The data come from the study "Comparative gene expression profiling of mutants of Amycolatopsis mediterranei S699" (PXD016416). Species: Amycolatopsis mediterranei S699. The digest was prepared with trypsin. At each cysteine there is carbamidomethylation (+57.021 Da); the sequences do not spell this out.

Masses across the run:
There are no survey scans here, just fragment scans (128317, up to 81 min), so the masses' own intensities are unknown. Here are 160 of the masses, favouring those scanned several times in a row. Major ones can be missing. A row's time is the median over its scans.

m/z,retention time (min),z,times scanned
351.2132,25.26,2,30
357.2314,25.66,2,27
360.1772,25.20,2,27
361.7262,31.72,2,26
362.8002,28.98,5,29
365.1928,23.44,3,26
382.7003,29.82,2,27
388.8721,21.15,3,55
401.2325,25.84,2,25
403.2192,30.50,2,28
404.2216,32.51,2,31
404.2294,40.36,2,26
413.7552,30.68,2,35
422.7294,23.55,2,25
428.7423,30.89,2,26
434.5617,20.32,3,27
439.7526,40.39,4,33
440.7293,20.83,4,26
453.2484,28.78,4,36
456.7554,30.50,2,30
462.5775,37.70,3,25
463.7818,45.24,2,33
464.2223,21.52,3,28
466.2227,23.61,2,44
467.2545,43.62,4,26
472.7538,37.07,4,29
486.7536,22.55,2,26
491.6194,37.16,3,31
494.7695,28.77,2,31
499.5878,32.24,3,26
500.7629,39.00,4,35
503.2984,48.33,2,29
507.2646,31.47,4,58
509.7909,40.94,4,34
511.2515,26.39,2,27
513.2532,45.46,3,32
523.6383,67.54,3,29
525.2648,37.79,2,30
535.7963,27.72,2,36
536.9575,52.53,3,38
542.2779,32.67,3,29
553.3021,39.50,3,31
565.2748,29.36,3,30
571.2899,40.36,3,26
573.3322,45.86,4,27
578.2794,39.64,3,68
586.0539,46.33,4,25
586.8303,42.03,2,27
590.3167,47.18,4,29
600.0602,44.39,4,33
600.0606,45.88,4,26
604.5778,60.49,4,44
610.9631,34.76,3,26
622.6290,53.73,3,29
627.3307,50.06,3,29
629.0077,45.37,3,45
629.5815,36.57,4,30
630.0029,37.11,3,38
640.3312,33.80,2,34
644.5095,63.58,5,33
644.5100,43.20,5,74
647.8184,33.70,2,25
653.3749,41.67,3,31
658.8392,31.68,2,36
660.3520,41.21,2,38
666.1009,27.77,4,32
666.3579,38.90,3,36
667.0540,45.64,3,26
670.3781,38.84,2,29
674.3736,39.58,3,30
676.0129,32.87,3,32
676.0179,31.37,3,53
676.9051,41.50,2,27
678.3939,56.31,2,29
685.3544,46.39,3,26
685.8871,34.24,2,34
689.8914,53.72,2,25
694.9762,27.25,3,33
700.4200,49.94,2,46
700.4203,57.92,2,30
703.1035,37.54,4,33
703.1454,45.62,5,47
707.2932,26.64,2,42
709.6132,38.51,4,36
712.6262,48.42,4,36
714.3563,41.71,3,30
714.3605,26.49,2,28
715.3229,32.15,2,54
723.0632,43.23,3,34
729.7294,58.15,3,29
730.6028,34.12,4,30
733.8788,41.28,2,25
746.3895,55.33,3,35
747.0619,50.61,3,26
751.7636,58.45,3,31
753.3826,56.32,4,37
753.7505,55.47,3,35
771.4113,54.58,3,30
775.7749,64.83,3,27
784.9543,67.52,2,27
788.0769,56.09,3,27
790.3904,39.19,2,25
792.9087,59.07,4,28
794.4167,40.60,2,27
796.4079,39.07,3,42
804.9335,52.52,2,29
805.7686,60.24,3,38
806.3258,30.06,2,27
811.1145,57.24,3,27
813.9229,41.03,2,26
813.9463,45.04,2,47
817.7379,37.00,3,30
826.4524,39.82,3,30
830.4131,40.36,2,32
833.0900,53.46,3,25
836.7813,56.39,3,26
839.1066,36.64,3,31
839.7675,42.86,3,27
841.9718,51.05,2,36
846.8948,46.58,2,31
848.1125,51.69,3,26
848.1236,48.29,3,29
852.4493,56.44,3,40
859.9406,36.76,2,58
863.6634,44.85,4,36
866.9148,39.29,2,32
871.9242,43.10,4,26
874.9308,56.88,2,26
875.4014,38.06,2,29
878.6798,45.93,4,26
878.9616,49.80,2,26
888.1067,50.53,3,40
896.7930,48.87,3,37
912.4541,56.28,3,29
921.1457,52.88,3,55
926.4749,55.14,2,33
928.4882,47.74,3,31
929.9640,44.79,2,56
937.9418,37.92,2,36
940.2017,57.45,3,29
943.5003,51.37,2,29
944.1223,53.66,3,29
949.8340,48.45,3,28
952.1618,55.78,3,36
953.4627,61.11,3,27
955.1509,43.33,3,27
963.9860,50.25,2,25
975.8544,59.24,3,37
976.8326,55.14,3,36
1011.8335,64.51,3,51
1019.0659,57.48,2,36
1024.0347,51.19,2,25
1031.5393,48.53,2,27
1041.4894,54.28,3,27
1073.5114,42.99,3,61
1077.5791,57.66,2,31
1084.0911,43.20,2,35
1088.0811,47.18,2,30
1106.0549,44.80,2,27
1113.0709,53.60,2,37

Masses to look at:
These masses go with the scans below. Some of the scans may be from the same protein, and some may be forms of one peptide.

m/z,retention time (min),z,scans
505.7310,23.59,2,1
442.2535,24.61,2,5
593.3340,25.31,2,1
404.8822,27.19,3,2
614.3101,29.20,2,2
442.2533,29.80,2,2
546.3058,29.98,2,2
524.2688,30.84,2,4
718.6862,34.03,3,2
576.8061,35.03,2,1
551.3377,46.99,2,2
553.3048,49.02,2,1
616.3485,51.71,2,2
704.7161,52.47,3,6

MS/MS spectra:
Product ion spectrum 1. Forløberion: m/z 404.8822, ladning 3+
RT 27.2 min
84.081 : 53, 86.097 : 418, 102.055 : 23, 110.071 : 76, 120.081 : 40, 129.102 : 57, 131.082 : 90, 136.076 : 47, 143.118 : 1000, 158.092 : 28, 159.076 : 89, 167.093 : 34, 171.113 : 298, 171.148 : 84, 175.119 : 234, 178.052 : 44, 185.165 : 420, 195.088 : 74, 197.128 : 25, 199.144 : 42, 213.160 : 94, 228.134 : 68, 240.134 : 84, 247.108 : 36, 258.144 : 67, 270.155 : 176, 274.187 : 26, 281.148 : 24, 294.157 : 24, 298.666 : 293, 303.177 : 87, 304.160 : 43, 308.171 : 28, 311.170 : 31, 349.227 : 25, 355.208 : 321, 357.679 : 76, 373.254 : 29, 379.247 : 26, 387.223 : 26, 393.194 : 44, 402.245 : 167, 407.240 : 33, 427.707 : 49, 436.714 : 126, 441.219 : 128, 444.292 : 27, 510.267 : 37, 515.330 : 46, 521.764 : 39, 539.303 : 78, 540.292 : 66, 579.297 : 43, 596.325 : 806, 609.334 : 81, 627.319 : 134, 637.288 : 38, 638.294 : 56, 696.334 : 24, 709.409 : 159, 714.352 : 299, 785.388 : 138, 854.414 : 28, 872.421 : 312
Proposed sequence: AVGLSASSVHER - 99%
Source protein: Lrp/AsnC family transcriptional regulator (RAM_02580, A0A9R0NQZ2)
Peak assignments:
ion	m/z
imm(L/I)	86.097
imm(E)	102.055
imm(H)	110.071
SA-CO internal	131.082
a2	143.118
y1-NH3	158.092
SA internal	159.076
b2	171.113
y1	175.119
b3	228.134
GLS-H2O internal	240.134
GLS internal	258.144
y2	304.160
y6++	357.679
y7++	393.194
y8-H2O++	427.707
y8++	436.714
y3	441.219
y10++	521.764
y4	540.292
y5	627.319
y6-H2O	696.334
y6	714.352
y7	785.388
y8-H2O	854.414
y8	872.421

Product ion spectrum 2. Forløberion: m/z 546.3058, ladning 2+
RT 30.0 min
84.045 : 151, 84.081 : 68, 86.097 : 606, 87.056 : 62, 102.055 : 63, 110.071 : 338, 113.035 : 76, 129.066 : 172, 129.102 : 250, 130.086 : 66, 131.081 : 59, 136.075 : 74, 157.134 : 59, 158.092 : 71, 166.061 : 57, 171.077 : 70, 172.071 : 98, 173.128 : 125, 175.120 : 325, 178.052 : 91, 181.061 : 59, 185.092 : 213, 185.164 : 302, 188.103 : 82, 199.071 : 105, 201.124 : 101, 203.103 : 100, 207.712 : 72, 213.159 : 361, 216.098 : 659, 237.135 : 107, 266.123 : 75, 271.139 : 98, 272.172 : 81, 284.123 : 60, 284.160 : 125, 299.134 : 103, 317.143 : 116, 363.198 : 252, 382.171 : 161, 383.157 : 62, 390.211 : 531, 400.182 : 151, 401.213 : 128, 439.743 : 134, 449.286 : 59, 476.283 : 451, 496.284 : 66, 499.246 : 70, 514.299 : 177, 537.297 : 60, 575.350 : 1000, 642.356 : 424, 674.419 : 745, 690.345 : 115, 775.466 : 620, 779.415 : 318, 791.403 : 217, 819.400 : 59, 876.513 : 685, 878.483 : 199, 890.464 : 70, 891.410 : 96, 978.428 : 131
Proposed sequence: TNTTVVLSTR - 99%
Source protein: Lrp/AsnC family transcriptional regulator (RAM_02580, A0A9R0NQZ2)
Peak assignments:
ion	m/z
imm(L/I)	86.097
imm(N)	87.056
y1-NH3	158.092
TV-CO internal	173.128
y1	175.120
TT-H2O internal	185.092
a2	188.103
b2-NH3	199.071
TV internal	201.124
TT internal	203.103
b2	216.098
b3-H2O	299.134
b3	317.143
y3	363.198
b4-H2O	400.182
y4	476.283
b5-H2O	499.246
prec-H2O++	537.297
y5	575.350
y6	674.419
y7	775.466
y8	876.513
Another precursor seems to contribute: VLVHQLPER [z=2] - b2 213.159, y3 401.213, b4 449.286, y4 514.299, y5 642.356, y6 779.415, y7 878.483

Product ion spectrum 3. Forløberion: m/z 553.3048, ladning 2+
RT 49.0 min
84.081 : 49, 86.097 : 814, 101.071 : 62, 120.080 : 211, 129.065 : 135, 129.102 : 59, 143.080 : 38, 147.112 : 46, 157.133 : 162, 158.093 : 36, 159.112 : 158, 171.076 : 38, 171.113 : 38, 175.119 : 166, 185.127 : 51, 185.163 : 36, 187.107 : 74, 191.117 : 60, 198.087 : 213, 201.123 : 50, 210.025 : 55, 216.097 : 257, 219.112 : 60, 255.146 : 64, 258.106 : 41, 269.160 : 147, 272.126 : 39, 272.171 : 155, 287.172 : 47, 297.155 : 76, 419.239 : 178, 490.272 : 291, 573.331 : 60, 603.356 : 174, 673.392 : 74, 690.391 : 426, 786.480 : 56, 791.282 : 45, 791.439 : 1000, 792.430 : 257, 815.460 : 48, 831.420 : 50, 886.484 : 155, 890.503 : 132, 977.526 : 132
Proposed sequence: GASVTSLAFPR - 99%
Source protein: Thymidylate kinase (RAM_41100, A0A9R0P5P8)
Peak assignments:
ion	m/z
imm(L/I)	86.097
a2	101.071
imm(F)	120.080
b2	129.065
LA-CO internal	157.133
y1-NH3	158.093
SV-CO internal	159.112
y1	175.119
LA internal	185.127
SV internal	187.107
AF-CO internal	191.117
b3-H2O	198.087
VT internal	201.123
b3	216.097
AF internal	219.112
y2-NH3	255.146
y2	272.171
b4-H2O	297.155
y3	419.239
y4	490.272
y5	603.356
y6	690.391
y7	791.439
y8	890.503
y9	977.526

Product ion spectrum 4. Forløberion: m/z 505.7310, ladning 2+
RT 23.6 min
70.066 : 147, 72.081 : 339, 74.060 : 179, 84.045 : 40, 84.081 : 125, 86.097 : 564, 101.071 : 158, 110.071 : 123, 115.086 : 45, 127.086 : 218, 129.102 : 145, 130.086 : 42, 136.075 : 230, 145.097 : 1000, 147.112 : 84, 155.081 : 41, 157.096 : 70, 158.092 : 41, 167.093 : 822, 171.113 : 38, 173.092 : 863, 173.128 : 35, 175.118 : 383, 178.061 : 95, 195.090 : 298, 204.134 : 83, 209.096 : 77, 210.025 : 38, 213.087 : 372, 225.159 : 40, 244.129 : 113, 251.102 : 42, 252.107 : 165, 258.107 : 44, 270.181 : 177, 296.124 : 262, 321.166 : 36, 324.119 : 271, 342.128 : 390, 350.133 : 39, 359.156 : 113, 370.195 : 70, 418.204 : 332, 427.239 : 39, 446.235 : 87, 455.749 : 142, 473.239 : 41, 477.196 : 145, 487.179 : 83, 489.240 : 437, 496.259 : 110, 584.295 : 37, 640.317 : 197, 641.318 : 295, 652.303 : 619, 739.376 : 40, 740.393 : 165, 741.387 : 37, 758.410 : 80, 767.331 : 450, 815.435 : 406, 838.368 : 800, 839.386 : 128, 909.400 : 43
Proposed sequence: TAADYAGADR - 99%
Source protein: Endonuclease III (nth, A0A9R0P717)
Peak assignments:
ion	m/z
a1	74.060
imm(Y)	136.075
a2	145.097
b2-H2O	155.081
y1-NH3	158.092
b2	173.092
y1	175.118
b3	244.129
AAD internal	258.107
ADY internal	350.133
b4	359.156
y4	418.204
y5	489.240
y6	652.303
y7	767.331
y8	838.368
y9	909.400

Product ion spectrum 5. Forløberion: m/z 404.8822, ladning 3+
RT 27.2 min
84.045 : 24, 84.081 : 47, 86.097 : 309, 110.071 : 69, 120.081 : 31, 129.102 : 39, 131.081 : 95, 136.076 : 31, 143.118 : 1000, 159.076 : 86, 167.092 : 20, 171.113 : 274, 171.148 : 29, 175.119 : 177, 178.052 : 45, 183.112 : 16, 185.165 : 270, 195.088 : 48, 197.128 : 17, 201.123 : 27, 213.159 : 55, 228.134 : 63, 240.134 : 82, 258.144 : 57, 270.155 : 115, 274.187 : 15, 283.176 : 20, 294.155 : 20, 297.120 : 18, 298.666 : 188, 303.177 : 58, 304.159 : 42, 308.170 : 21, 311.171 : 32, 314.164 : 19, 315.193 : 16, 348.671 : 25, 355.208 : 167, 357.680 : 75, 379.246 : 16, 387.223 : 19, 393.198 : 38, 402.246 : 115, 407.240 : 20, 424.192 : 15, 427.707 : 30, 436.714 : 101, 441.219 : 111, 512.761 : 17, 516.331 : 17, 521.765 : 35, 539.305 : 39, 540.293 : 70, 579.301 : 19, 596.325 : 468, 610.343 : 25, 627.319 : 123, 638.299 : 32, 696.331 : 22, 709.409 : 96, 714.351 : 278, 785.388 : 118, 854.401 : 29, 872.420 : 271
Same precursor as scan 1 and at about the same time. The peaks in common include scan 1's y5, y6, y6++, y7, y7++, y8, y8++ and y10++.
Proposed sequence: AVGLSASSVHER - 99%
Source protein: Lrp/AsnC family transcriptional regulator (RAM_02580, A0A9R0NQZ2)
Peak assignments:
ion	m/z
imm(E-H2O)	84.045
imm(L/I)	86.097
imm(H)	110.071
SA-CO internal	131.081
a2	143.118
SA internal	159.076
b2	171.113
y1	175.119
LS-H2O internal	183.112
LS internal	201.123
b3	228.134
GLS-H2O internal	240.134
GLS internal	258.144
y2	304.159
y5++	314.164
y6-H2O++	348.671
y6++	357.680
y7++	393.198
y3-NH3	424.192
y8-H2O++	427.707
y8++	436.714
y3	441.219
y10-H2O++	512.761
y10++	521.765
y4	540.293
y5	627.319
y6	714.351
y7	785.388
y8	872.420

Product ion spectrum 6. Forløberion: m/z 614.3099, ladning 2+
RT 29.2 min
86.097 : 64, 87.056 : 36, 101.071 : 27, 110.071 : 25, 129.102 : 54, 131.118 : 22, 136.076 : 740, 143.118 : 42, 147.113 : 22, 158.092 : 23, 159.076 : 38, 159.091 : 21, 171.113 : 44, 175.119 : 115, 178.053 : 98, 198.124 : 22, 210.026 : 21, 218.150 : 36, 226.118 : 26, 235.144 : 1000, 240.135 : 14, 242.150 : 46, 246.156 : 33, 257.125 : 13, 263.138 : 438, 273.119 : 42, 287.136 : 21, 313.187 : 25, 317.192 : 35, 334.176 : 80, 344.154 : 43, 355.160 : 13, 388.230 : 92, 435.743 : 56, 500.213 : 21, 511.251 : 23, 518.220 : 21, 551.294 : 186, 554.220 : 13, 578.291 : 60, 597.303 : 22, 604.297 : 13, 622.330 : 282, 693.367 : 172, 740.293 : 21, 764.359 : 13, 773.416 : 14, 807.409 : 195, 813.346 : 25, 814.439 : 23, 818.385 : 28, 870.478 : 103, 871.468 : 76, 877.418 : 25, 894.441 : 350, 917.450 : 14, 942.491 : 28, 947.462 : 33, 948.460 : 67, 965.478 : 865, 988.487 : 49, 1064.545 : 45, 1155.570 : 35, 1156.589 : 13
Proposed sequence: YVASNAAYAAAR - 99%
Source protein: Thymidylate kinase (RAM_41100, A0A9R0P5P8)
Peak assignments:
ion	m/z
imm(N)	87.056
imm(Y)	136.076
VA-CO internal	143.118
y1-NH3	158.092
AS internal	159.076
VA internal	171.113
y1	175.119
a2	235.144
y2	246.156
NAA internal	257.125
b2	263.138
ASN internal	273.119
y3	317.192
b3	334.176
ASNA internal	344.154
y4	388.230
b5-NH3	518.220
y5	551.294
y6	622.330
y7	693.367
y8	807.409
y9-NH3	877.418
y9	894.441
y10-H2O	947.462
y10-NH3	948.460
y10	965.478
y11	1064.545

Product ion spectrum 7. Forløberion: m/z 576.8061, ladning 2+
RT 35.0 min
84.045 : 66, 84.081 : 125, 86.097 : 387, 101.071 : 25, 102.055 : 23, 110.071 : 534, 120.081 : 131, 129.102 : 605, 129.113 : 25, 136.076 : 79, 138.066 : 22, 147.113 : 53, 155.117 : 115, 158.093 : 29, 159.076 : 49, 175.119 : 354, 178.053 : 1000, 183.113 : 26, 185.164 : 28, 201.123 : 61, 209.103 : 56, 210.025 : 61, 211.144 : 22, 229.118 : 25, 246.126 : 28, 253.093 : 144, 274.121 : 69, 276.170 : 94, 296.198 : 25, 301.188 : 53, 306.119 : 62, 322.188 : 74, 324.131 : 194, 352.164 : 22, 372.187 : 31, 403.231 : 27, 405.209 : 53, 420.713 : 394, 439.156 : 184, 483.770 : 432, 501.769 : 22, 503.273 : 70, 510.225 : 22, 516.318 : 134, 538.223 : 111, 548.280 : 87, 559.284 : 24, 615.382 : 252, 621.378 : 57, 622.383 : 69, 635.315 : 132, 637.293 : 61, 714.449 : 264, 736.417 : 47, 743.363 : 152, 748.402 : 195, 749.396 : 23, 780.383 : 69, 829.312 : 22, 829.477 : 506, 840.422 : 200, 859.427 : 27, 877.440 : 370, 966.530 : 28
Proposed sequence: DAHDVVLLDR - 99%
Source protein: Thymidylate kinase (RAM_41100, A0A9R0P5P8)
Peak assignments:
ion	m/z
imm(L/I)	86.097
imm(H)	110.071
imm(R)	129.113
y1-NH3	158.093
a2	159.076
y1	175.119
LD-CO internal	201.123
AH internal	209.103
LD internal	229.118
HD internal	253.093
b3-H2O	306.119
b3	324.131
HDV internal	352.164
y3	403.231
b4	439.156
y8++	483.770
y4	516.318
b5	538.223
y5	615.382
b6	637.293
y6	714.449
y7	829.477
y8	966.530

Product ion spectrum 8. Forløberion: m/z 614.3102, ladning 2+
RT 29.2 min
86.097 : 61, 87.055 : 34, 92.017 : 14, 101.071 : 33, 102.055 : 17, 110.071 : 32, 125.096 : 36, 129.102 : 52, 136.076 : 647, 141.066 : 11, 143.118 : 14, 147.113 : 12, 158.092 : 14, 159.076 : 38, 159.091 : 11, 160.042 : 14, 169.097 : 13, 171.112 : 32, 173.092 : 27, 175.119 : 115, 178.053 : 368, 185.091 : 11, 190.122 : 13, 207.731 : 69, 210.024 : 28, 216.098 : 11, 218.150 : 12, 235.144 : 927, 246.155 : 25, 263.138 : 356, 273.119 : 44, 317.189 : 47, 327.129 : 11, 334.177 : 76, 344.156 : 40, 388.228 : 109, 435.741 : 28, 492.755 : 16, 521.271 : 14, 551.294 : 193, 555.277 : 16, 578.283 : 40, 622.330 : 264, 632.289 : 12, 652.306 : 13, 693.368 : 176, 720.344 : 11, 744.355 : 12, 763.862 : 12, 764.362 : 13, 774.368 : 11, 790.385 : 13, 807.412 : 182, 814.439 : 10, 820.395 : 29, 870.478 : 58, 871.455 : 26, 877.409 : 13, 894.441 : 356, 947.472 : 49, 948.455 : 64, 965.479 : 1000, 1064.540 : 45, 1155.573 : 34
Same precursor as scan 6 and at about the same time. Recurring here: scan 6's y4, y5, y6, y7, y8, y9, y10 and y11.
Proposed sequence: YVASNAAYAAAR - 99%
Source protein: Thymidylate kinase (RAM_41100, A0A9R0P5P8)
Peak assignments:
ion	m/z
imm(N)	87.055
imm(Y)	136.076
AS-H2O internal	141.066
VA-CO internal	143.118
y1-NH3	158.092
AS internal	159.076
VA internal	171.112
y1	175.119
a2	235.144
y2	246.155
b2	263.138
ASN internal	273.119
y3	317.189
b3	334.177
ASNA internal	344.156
y4	388.228
y5	551.294
y6	622.330
y7	693.368
y8-NH3	790.385
y8	807.412
y9-NH3	877.409
y9	894.441
y10-H2O	947.472
y10-NH3	948.455
y10	965.479
y11	1064.540

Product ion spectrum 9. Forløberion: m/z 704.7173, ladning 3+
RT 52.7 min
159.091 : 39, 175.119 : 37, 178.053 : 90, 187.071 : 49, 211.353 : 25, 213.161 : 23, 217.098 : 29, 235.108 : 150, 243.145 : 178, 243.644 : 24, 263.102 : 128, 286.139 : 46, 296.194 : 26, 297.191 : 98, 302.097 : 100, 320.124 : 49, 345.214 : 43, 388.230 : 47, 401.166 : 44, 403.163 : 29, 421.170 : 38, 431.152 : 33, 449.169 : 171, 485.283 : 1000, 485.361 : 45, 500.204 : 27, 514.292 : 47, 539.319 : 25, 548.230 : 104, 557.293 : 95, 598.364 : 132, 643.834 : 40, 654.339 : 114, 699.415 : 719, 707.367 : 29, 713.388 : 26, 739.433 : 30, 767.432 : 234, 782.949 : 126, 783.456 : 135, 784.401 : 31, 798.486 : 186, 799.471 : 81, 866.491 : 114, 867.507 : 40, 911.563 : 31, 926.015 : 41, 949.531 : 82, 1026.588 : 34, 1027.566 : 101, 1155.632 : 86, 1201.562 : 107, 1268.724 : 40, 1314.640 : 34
Proposed sequence: FDGEVPAKLEDLVTLPGVGR - 99%
Source protein: Endonuclease III (nth, A0A9R0P717)
Peak assignments:
ion	m/z
y1	175.119
GE internal	187.071
LV internal	213.161
a2	235.108
y5++	243.145
b2	263.102
GEV internal	286.139
PAK internal	297.191
DGE internal	302.097
b3	320.124
y4	388.230
DGEV internal	401.166
a4	421.170
b4-H2O	431.152
b4	449.169
y5	485.283
PAKLE internal	539.319
b5	548.230
y6	598.364
y7	699.415
b13++	707.367
y15++	782.949
y15++ 13C	783.456
y8	798.486
y9	911.563
y10	1026.588
y11	1155.632
b11	1201.562
y12	1268.724
b12	1314.640

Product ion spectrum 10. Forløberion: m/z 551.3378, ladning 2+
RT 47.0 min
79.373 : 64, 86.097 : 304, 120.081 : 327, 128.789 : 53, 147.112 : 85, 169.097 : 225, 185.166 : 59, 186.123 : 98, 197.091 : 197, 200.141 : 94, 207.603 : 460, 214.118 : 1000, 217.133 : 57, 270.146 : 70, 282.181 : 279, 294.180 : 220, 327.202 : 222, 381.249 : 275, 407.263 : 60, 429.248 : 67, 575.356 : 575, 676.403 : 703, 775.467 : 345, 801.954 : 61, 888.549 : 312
Proposed sequence: VNLVTPALFK - 99%
Source protein: Endonuclease III (nth, A0A9R0P717)
Peak assignments:
ion	m/z
imm(L/I)	86.097
imm(F)	120.081
y1	147.112
PA internal	169.097
a2	186.123
b2-NH3	197.091
b2	214.118
TPA internal	270.146
PAL internal	282.181
y2	294.180
b3	327.202
y3	407.263
PALF internal	429.248
y5	575.356
y6	676.403
y7	775.467
y8	888.549

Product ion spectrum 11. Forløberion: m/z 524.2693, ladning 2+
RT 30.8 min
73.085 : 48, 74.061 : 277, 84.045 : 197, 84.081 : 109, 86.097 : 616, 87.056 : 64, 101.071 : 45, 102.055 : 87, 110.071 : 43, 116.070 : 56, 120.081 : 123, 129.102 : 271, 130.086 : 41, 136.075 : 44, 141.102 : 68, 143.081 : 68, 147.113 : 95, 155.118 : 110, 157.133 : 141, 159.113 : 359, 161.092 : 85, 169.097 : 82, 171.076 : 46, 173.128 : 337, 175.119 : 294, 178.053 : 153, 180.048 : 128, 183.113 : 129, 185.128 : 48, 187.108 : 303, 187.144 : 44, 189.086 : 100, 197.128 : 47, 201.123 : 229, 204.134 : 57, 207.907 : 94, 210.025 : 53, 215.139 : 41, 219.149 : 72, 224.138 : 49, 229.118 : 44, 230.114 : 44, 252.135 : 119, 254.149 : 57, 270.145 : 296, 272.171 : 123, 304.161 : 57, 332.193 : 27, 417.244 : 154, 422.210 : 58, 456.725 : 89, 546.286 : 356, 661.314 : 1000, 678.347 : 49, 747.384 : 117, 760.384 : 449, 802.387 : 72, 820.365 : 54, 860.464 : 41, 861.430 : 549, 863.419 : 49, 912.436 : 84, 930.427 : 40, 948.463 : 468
Proposed sequence: VSTVDELER - 99%
Source protein: Lrp/AsnC family transcriptional regulator (RAM_02580, A0A9R0NQZ2)
Peak assignments:
ion	m/z
imm(T)	74.061
imm(E-H2O)	84.045
imm(L/I)	86.097
imm(E)	102.055
a2	159.113
ST-CO internal	161.092
b2-H2O	169.097
ST-H2O internal	171.076
TV-CO internal	173.128
y1	175.119
TV-H2O internal	183.113
b2	187.108
ST internal	189.086
TV internal	201.123
b3-H2O	270.145
y2	304.161
y3	417.244
y7-H2O++	422.210
y4	546.286
y5	661.314
y6	760.384
y7	861.430
y8	948.463

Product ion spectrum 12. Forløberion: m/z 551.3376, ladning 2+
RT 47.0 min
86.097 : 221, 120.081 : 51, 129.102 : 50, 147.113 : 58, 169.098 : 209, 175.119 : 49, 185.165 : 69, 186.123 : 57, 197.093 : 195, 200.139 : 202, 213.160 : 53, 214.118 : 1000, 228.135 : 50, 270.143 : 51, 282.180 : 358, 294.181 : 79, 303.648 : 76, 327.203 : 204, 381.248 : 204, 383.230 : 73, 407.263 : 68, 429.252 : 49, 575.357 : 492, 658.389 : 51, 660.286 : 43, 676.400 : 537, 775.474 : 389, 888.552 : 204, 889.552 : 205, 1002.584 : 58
The same precursor as scan 10 and at about the same time. The peaks in common include scan 10's b3, y1, y2, y3, y5, y6, y7 and y8.
Proposed sequence: VNLVTPALFK - 99%
Source protein: Endonuclease III (nth, A0A9R0P717)
Peak assignments:
ion	m/z
imm(L/I)	86.097
imm(F)	120.081
y1-H2O	129.102
y1	147.113
PA internal	169.098
LV-CO internal	185.165
a2	186.123
b2-NH3	197.093
NL-CO internal	200.139
LV internal	213.160
b2	214.118
NL internal	228.135
TPA internal	270.143
PAL internal	282.180
y2	294.181
b3	327.203
TPAL internal	383.230
y3	407.263
PALF internal	429.252
y5	575.357
y6-H2O	658.389
y6	676.400
y7	775.474
y8	888.552
y8 13C	889.552
y9	1002.584

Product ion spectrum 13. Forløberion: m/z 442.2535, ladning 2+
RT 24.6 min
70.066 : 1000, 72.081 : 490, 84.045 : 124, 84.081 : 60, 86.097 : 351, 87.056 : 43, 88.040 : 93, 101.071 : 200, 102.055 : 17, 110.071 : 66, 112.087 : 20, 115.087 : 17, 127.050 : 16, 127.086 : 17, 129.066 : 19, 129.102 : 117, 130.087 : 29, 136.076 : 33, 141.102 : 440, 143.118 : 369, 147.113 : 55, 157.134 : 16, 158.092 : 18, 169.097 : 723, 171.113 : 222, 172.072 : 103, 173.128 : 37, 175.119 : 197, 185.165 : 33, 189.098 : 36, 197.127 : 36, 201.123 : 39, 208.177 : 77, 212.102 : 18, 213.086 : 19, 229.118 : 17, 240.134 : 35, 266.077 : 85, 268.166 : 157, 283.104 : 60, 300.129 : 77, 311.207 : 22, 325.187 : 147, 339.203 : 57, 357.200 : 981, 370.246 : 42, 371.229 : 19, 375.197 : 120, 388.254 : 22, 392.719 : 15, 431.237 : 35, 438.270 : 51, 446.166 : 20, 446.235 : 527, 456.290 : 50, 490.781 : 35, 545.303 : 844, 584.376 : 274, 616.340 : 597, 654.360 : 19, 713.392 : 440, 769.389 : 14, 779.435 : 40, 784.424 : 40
Proposed sequence: VAPAVAAER - 99%
Source protein: Thymidylate kinase (RAM_41100, A0A9R0P5P8)
Peak assignments:
ion	m/z
imm(P)	70.066
imm(V)	72.081
imm(E-H2O)	84.045
imm(E)	102.055
imm(R-NH3)	112.087
AP-CO internal	141.102
a2	143.118
y1-NH3	158.092
AP internal	169.097
b2	171.113
y1	175.119
APA internal	240.134
b3	268.166
a4	311.207
b4	339.203
y7++	357.200
y3	375.197
y8++	392.719
b5	438.270
y4	446.235
y5	545.303
y6	616.340
y7	713.392
y8	784.424

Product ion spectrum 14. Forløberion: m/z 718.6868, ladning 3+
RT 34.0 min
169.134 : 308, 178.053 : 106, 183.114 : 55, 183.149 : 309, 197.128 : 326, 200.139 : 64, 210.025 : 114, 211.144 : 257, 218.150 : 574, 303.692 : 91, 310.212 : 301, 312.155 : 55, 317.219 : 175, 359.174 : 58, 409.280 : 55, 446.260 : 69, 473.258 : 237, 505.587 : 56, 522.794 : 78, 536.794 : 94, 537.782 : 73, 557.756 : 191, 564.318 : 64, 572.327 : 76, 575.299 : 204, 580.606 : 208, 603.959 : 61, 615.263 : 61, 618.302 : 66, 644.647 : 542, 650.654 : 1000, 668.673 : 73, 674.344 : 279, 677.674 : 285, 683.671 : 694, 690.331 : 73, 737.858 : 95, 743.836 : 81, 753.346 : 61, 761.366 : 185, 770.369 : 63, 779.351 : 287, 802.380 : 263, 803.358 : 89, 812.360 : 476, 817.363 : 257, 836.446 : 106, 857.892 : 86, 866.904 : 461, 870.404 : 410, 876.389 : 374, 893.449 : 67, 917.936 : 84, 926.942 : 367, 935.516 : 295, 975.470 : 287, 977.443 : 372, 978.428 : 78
Proposed sequence: unidentified

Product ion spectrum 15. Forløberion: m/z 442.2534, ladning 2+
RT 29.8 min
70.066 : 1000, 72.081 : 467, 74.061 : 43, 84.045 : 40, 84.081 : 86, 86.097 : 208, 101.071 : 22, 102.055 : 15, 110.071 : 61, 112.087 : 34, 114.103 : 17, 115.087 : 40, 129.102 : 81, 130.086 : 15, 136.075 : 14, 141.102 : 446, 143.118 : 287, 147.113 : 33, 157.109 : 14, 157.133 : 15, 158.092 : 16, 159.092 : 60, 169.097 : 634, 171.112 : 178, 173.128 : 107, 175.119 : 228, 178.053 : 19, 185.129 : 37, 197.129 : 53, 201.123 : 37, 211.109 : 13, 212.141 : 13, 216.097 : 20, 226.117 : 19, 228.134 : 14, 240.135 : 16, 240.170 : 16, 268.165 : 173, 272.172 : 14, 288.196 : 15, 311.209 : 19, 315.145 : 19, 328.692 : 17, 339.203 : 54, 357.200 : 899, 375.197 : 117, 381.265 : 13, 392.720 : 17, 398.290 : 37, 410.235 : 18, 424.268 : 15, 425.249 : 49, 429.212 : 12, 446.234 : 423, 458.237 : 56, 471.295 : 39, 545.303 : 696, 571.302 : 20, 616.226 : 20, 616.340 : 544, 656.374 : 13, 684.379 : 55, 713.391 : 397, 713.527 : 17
Same precursor as scan 13, but 5 min later. The peaks in common include that scan's y1, y3, y4, y5, y6, y7, y7++ and y8++.
Proposed sequence: VAPAVAAER - 99%
Source protein: Thymidylate kinase (RAM_41100, A0A9R0P5P8)
Peak assignments:
ion	m/z
imm(P)	70.066
imm(V)	72.081
imm(E-H2O)	84.045
imm(E)	102.055
imm(R-NH3)	112.087
AP-CO internal	141.102
a2	143.118
y1-H2O	157.109
y1-NH3	158.092
AP internal	169.097
b2	171.112
y1	175.119
APA internal	240.135
a3	240.170
b3	268.165
a4	311.209
b4	339.203
y7++	357.200
y3	375.197
y8++	392.720
y4-NH3	429.212
y4	446.234
y5	545.303
y6	616.340
y7	713.391

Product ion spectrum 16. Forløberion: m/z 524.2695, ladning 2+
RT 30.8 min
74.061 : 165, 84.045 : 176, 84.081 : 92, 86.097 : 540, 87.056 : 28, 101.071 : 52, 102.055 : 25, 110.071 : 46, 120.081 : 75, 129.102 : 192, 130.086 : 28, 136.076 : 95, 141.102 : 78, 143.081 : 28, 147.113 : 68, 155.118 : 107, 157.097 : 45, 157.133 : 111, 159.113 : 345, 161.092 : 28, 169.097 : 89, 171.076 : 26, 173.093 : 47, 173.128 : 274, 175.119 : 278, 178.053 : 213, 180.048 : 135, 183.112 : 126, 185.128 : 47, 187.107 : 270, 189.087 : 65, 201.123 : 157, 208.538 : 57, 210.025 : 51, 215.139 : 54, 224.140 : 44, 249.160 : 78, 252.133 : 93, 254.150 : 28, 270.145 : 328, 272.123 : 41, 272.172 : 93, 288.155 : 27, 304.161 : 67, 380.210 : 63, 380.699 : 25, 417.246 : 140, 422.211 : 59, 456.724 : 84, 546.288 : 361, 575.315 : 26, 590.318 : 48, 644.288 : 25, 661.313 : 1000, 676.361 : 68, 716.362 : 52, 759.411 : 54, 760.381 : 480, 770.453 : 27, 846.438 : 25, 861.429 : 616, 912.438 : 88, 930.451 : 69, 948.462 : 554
Same precursor as scan 11 and at about the same time. The peaks in common include that scan's y1, y2, y3, y4, y5, y6, y7 and y8.
Proposed sequence: VSTVDELER - 99%
Source protein: Lrp/AsnC family transcriptional regulator (RAM_02580, A0A9R0NQZ2)
Peak assignments:
ion	m/z
imm(T)	74.061
imm(E-H2O)	84.045
imm(L/I)	86.097
imm(E)	102.055
a2	159.113
ST-CO internal	161.092
b2-H2O	169.097
ST-H2O internal	171.076
TV-CO internal	173.128
y1	175.119
TV-H2O internal	183.112
b2	187.107
ST internal	189.087
TV internal	201.123
b3-H2O	270.145
b3	288.155
y2	304.161
y6++	380.699
y3	417.246
y7-H2O++	422.211
y4	546.288
y5-NH3	644.288
y5	661.313
y6	760.381
y7	861.429
y8-H2O	930.451
y8	948.462

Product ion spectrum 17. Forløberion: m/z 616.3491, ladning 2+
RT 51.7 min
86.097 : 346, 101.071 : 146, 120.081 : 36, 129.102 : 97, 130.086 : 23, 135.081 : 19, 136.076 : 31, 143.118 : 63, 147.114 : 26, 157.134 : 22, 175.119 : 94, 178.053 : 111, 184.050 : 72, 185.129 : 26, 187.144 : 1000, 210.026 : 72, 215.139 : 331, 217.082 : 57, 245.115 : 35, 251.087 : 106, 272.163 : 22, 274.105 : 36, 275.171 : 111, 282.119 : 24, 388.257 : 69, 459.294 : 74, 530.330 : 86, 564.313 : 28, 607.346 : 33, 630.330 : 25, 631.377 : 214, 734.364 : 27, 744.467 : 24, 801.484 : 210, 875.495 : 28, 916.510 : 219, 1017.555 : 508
Proposed sequence: TLTDGLTAALGAK - 99%
Source protein: Thymidylate kinase (RAM_41100, A0A9R0P5P8)
Peak assignments:
ion	m/z
imm(L/I)	86.097
y1-H2O	129.102
y1-NH3	130.086
y1	147.114
AL-CO internal	157.134
AL internal	185.129
a2	187.144
b2	215.139
TD internal	217.082
GLT internal	272.163
TDG internal	274.105
y3	275.171
y4	388.257
y5	459.294
y6	530.330
prec-H2O++	607.346
y7	631.377
y8	744.467
y9	801.484
y10	916.510
y11	1017.555

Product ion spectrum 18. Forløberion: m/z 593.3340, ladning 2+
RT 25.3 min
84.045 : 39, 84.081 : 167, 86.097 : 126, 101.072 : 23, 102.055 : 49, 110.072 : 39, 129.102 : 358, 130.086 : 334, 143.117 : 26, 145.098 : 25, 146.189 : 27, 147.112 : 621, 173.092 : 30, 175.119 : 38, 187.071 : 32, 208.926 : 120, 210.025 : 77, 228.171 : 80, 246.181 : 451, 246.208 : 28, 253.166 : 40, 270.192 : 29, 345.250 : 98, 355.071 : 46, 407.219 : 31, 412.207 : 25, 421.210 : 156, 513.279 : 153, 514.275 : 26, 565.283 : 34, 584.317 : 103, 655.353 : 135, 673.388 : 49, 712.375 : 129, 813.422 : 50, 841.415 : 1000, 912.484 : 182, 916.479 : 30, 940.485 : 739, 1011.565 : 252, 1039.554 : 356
Proposed sequence: LRQDAAGEVVK - 99%
Source protein: Thymidylate kinase (RAM_41100, A0A9R0P5P8)
Peak assignments:
ion	m/z
imm(E-H2O)	84.045
imm(K-NH3)	84.081
imm(L/I)	86.097
imm(Q)	101.072
imm(E)	102.055
y1-H2O	129.102
y1-NH3	130.086
y1	147.112
DA internal	187.071
y2-H2O	228.171
y2	246.181
b2-NH3	253.166
b2	270.192
y3	345.250
b8-H2O++	412.207
b8++	421.210
b4	513.279
b5	584.317
b6	655.353
y7	673.388
b7	712.375
a8	813.422
b8	841.415
a9	912.484
y9	916.479
b9	940.485
a10	1011.565
b10	1039.554

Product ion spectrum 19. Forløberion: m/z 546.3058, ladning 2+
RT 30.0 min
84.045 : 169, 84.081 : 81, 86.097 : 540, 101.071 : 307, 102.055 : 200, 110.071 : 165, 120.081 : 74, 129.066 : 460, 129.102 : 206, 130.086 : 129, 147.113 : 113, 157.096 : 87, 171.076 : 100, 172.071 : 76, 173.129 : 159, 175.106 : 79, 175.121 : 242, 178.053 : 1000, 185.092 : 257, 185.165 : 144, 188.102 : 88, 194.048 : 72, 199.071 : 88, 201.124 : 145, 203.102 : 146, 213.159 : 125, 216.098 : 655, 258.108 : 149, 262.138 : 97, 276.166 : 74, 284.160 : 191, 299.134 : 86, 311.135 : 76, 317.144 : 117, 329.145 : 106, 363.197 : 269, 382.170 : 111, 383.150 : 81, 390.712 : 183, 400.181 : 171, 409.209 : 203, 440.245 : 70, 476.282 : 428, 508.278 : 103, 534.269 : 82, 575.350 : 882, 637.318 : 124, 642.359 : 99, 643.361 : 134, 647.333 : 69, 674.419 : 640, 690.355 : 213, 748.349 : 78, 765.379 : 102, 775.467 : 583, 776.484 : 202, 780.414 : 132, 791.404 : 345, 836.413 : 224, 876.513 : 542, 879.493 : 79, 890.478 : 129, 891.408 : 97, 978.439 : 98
The same precursor as scan 2 and at about the same time. The peaks in common include scan 2's b3, y1, y3, y4, y5, y6, y7 and y8.
Proposed sequence: TNTTVVLSTR - 99%
Source protein: Lrp/AsnC family transcriptional regulator (RAM_02580, A0A9R0NQZ2)
Peak assignments:
ion	m/z
imm(L/I)	86.097
TV-CO internal	173.129
TT-CO internal	175.106
y1	175.121
TT-H2O internal	185.092
VL-CO internal	185.165
a2	188.102
b2-NH3	199.071
TV internal	201.124
TT internal	203.102
VL internal	213.159
b2	216.098
y2	276.166
b3-H2O	299.134
b3	317.144
y3	363.197
b4-H2O	400.181
y4	476.282
y5	575.350
y6	674.419
y7	775.467
y8	876.513
Another precursor seems to contribute: GAEAQEVFDK [z=2] - b2 129.066, y1 147.113, b3 258.108, y2 262.138, b4 329.145, y3 409.209, y4 508.278, y5 637.318, y6 765.379, y7 836.413

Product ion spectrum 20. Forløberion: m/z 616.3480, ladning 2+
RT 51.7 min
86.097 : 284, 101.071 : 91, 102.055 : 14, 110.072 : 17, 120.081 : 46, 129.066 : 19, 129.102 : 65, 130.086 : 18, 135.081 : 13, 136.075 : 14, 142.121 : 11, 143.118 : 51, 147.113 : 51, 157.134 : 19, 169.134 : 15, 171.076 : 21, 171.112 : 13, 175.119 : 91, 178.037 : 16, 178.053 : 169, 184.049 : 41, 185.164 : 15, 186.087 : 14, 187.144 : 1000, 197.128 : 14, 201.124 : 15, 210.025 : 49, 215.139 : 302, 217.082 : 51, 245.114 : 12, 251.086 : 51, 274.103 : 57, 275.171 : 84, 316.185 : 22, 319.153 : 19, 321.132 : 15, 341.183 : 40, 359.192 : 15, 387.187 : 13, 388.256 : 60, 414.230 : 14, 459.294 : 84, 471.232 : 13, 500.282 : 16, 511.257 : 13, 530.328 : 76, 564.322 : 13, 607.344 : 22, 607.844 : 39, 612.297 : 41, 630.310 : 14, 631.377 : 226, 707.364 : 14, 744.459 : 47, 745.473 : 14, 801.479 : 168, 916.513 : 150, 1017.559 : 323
Same precursor as scan 17 and at about the same time. Shared peaks include that scan's y4, y5, y6, y7, y8, y9, y10 and y11.
Proposed sequence: TLTDGLTAALGAK - 99%
Source protein: Thymidylate kinase (RAM_41100, A0A9R0P5P8)
Peak assignments:
ion	m/z
imm(L/I)	86.097
GA-CO internal	101.071
GA internal	129.066
y1-H2O	129.102
y1-NH3	130.086
GL-CO internal	143.118
y1	147.113
GL internal	171.112
a2	187.144
b2-H2O	197.128
y2-NH3	201.124
b2	215.139
TD internal	217.082
TDG internal	274.103
y3	275.171
b3	316.185
LTDG internal	387.187
y4	388.256
y5	459.294
y11-H2O++	500.282
y6	530.328
prec-H2O++	607.344
y7	631.377
y8	744.459
y9	801.479
y10	916.513
y11	1017.559

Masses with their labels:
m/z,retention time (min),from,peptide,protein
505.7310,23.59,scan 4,TAADYAGADR,nth
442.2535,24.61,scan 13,VAPAVAAER,Thymidylate kinase (A0A9R0P5P8)
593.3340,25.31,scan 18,LRQDAAGEVVK,Thymidylate kinase (A0A9R0P5P8)
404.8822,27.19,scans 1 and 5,AVGLSASSVHER,Lrp/AsnC family transcriptional regulator (A0A9R0NQZ2)
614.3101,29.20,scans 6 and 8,YVASNAAYAAAR,Thymidylate kinase (A0A9R0P5P8)
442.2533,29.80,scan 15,VAPAVAAER,Thymidylate kinase (A0A9R0P5P8)
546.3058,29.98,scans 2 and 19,TNTTVVLSTR,Lrp/AsnC family transcriptional regulator (A0A9R0NQZ2)
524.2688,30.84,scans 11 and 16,VSTVDELER,Lrp/AsnC family transcriptional regulator (A0A9R0NQZ2)
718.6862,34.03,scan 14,no label,-
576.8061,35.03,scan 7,DAHDVVLLDR,Thymidylate kinase (A0A9R0P5P8)
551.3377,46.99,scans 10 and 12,VNLVTPALFK,nth
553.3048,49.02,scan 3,GASVTSLAFPR,Thymidylate kinase (A0A9R0P5P8)
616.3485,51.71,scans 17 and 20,TLTDGLTAALGAK,Thymidylate kinase (A0A9R0P5P8)
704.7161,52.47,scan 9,FDGEVPAKLEDLVTLPGVGR,nth

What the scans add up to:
- Scans 1, 2, 5, 11, 16 and 19: 3 peptides of Lrp/AsnC family transcriptional regulator (RAM_02580, A0A9R0NQZ2). These scans cover residues 26-37, 108-116 and 130-139 of its 157 residues.
- Scans 3, 6, 7, 8, 13, 15, 17, 18 and 20: 6 peptides of Thymidylate kinase (RAM_41100, A0A9R0P5P8). These scans cover residues 20-43, 91-123 and 146-154 of its 217 residues.
- Scans 4, 9, 10 and 12: 3 peptides of Endonuclease III (nth, A0A9R0P717). These scans cover residues 39-48, 52-61 and 92-111 of its 227 residues.